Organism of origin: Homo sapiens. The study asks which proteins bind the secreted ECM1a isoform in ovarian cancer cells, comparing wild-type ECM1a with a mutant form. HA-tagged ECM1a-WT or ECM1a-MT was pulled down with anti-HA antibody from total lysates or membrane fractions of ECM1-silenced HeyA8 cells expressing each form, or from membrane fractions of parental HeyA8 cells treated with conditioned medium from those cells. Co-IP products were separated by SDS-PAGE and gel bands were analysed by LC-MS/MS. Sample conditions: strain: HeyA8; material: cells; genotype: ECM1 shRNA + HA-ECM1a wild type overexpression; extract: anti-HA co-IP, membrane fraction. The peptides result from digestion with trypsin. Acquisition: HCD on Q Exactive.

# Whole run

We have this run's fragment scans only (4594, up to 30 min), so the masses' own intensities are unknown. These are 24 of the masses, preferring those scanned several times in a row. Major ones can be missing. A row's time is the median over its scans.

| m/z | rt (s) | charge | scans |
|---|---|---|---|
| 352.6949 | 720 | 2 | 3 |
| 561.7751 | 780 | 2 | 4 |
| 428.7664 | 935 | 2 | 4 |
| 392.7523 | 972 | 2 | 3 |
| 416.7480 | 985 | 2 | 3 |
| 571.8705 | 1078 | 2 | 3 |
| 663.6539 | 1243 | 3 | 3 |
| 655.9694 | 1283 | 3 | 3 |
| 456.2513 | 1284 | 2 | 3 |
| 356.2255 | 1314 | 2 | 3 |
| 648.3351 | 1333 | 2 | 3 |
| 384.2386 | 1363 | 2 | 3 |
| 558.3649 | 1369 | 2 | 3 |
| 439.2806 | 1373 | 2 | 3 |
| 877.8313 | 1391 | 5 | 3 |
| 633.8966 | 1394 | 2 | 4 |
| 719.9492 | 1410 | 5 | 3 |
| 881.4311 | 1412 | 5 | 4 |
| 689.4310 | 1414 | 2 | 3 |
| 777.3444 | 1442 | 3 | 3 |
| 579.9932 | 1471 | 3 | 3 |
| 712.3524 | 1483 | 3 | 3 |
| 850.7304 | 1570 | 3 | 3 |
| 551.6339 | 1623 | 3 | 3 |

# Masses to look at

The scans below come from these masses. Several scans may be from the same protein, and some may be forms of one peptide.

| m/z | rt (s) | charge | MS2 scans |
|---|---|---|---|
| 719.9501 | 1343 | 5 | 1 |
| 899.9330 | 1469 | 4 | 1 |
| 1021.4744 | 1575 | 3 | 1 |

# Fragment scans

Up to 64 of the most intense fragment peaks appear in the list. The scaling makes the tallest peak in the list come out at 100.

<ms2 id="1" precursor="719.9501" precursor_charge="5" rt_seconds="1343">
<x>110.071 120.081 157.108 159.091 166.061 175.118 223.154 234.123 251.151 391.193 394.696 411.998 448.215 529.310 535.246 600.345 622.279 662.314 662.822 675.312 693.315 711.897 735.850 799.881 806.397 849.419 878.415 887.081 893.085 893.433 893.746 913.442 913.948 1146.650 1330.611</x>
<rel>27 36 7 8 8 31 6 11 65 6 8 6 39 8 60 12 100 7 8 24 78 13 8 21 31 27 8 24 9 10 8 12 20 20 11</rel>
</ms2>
Fragment matches:
175.118  y1 +R
391.193  y3 +TD
448.215  y4 +G
535.246  y5 +S
622.279  y6 +S
693.315  y7 +A
806.397  y8 +L
251.151  b2 +LH
662.314  b11^2+
735.850  b12^2+ +F
799.881  b13^2+ +Q
849.419  b14^2+ +V
913.442  b15^2+ +Q
893.085  b22^3+
157.108  y1-H2O
675.312  y7-H2O
394.696  y8-H2O^2+
234.123  b4-H2O^2+
1330.611  b22-NH3^2+
223.154  a2
110.071  immonium H
120.081  immonium F
159.091  immonium W
913.948  b15^2+ isotope
First choice: LHSFESHKDEIFQVQWSPHNETILASSGTDR [high, 90%]
Protein: Histone-binding protein RBBP4 (RBBP4, Q09028)

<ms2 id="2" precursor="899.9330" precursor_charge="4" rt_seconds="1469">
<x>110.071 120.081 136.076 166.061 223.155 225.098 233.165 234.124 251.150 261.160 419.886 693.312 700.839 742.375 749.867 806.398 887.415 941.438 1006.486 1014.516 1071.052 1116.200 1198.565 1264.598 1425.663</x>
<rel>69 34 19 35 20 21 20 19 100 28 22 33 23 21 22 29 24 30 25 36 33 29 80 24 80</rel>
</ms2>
Relative to scan 1, this peptide measures about 0.99 Da heavier. Recurring here: that scan's b2, y7 and y8.
Fragment matches:
693.312  y7
806.398  y8 +L
1264.598  y12
1116.200  y29^3+
251.150  b2 +LH
1006.486  b16^2+
941.438  y17-H2O^2+
234.124  b4-H2O^2+
223.155  a2
225.098  int HS
233.165  int IF-CO
261.160  int IF
110.071  immonium H
120.081  immonium F
First choice: LHSFESHKDEIFQVQWSPHN(deam)ETILASSGTDR [low, 50%]
Protein: Histone-binding protein RBBP4 (RBBP4, Q09028), if the peptide is right

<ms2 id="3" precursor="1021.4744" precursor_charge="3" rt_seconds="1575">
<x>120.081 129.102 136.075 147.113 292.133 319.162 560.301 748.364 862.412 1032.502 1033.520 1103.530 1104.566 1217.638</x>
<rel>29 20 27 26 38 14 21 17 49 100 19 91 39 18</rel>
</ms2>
Fragment matches:
147.113  y1 +K
319.162  y3 +GD
560.301  y5 +QL
748.364  y7 +GM
862.412  y8 +N
1032.502  y10 +GL
1103.530  y11 +A
292.133  b3 +GYA
129.102  y1-H2O
120.081  immonium F
136.075  immonium Y
First choice: GYAFC(cam)EYVDINVTDQAIAGLNGMQLGDK [high, 90%]
Protein: Splicing factor U2AF 65 kDa subunit (U2AF2, P26368)

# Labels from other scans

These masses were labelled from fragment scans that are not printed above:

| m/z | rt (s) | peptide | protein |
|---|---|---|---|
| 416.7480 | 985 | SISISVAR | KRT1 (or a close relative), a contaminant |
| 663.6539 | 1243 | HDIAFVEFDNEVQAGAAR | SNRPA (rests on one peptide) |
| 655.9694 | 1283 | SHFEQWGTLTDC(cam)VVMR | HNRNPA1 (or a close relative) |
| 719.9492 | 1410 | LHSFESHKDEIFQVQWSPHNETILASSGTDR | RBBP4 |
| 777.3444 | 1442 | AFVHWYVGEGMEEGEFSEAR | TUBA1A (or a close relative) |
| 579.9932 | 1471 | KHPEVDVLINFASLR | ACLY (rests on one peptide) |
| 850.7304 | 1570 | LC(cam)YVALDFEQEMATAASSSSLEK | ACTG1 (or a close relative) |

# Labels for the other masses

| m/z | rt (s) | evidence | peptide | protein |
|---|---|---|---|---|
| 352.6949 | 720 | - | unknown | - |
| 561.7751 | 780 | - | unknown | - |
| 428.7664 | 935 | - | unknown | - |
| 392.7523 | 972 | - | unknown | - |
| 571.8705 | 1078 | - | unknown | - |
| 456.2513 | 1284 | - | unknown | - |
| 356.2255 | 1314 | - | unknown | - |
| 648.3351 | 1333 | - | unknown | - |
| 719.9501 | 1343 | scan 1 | LHSFESHKDEIFQVQWSPHNETILASSGTDR | RBBP4 |
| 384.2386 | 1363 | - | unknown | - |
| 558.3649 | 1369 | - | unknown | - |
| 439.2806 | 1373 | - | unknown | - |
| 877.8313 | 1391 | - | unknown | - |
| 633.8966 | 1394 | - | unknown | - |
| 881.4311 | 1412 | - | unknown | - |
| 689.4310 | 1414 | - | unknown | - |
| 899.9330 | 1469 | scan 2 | LHSFESHKDEIFQVQWSPHN(deam)ETILASSGTDR (uncertain) | RBBP4, if the peptide is right |
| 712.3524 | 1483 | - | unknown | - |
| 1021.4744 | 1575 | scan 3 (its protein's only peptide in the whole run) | GYAFC(cam)EYVDINVTDQAIAGLNGMQLGDK | U2AF2 (rests on one peptide) |
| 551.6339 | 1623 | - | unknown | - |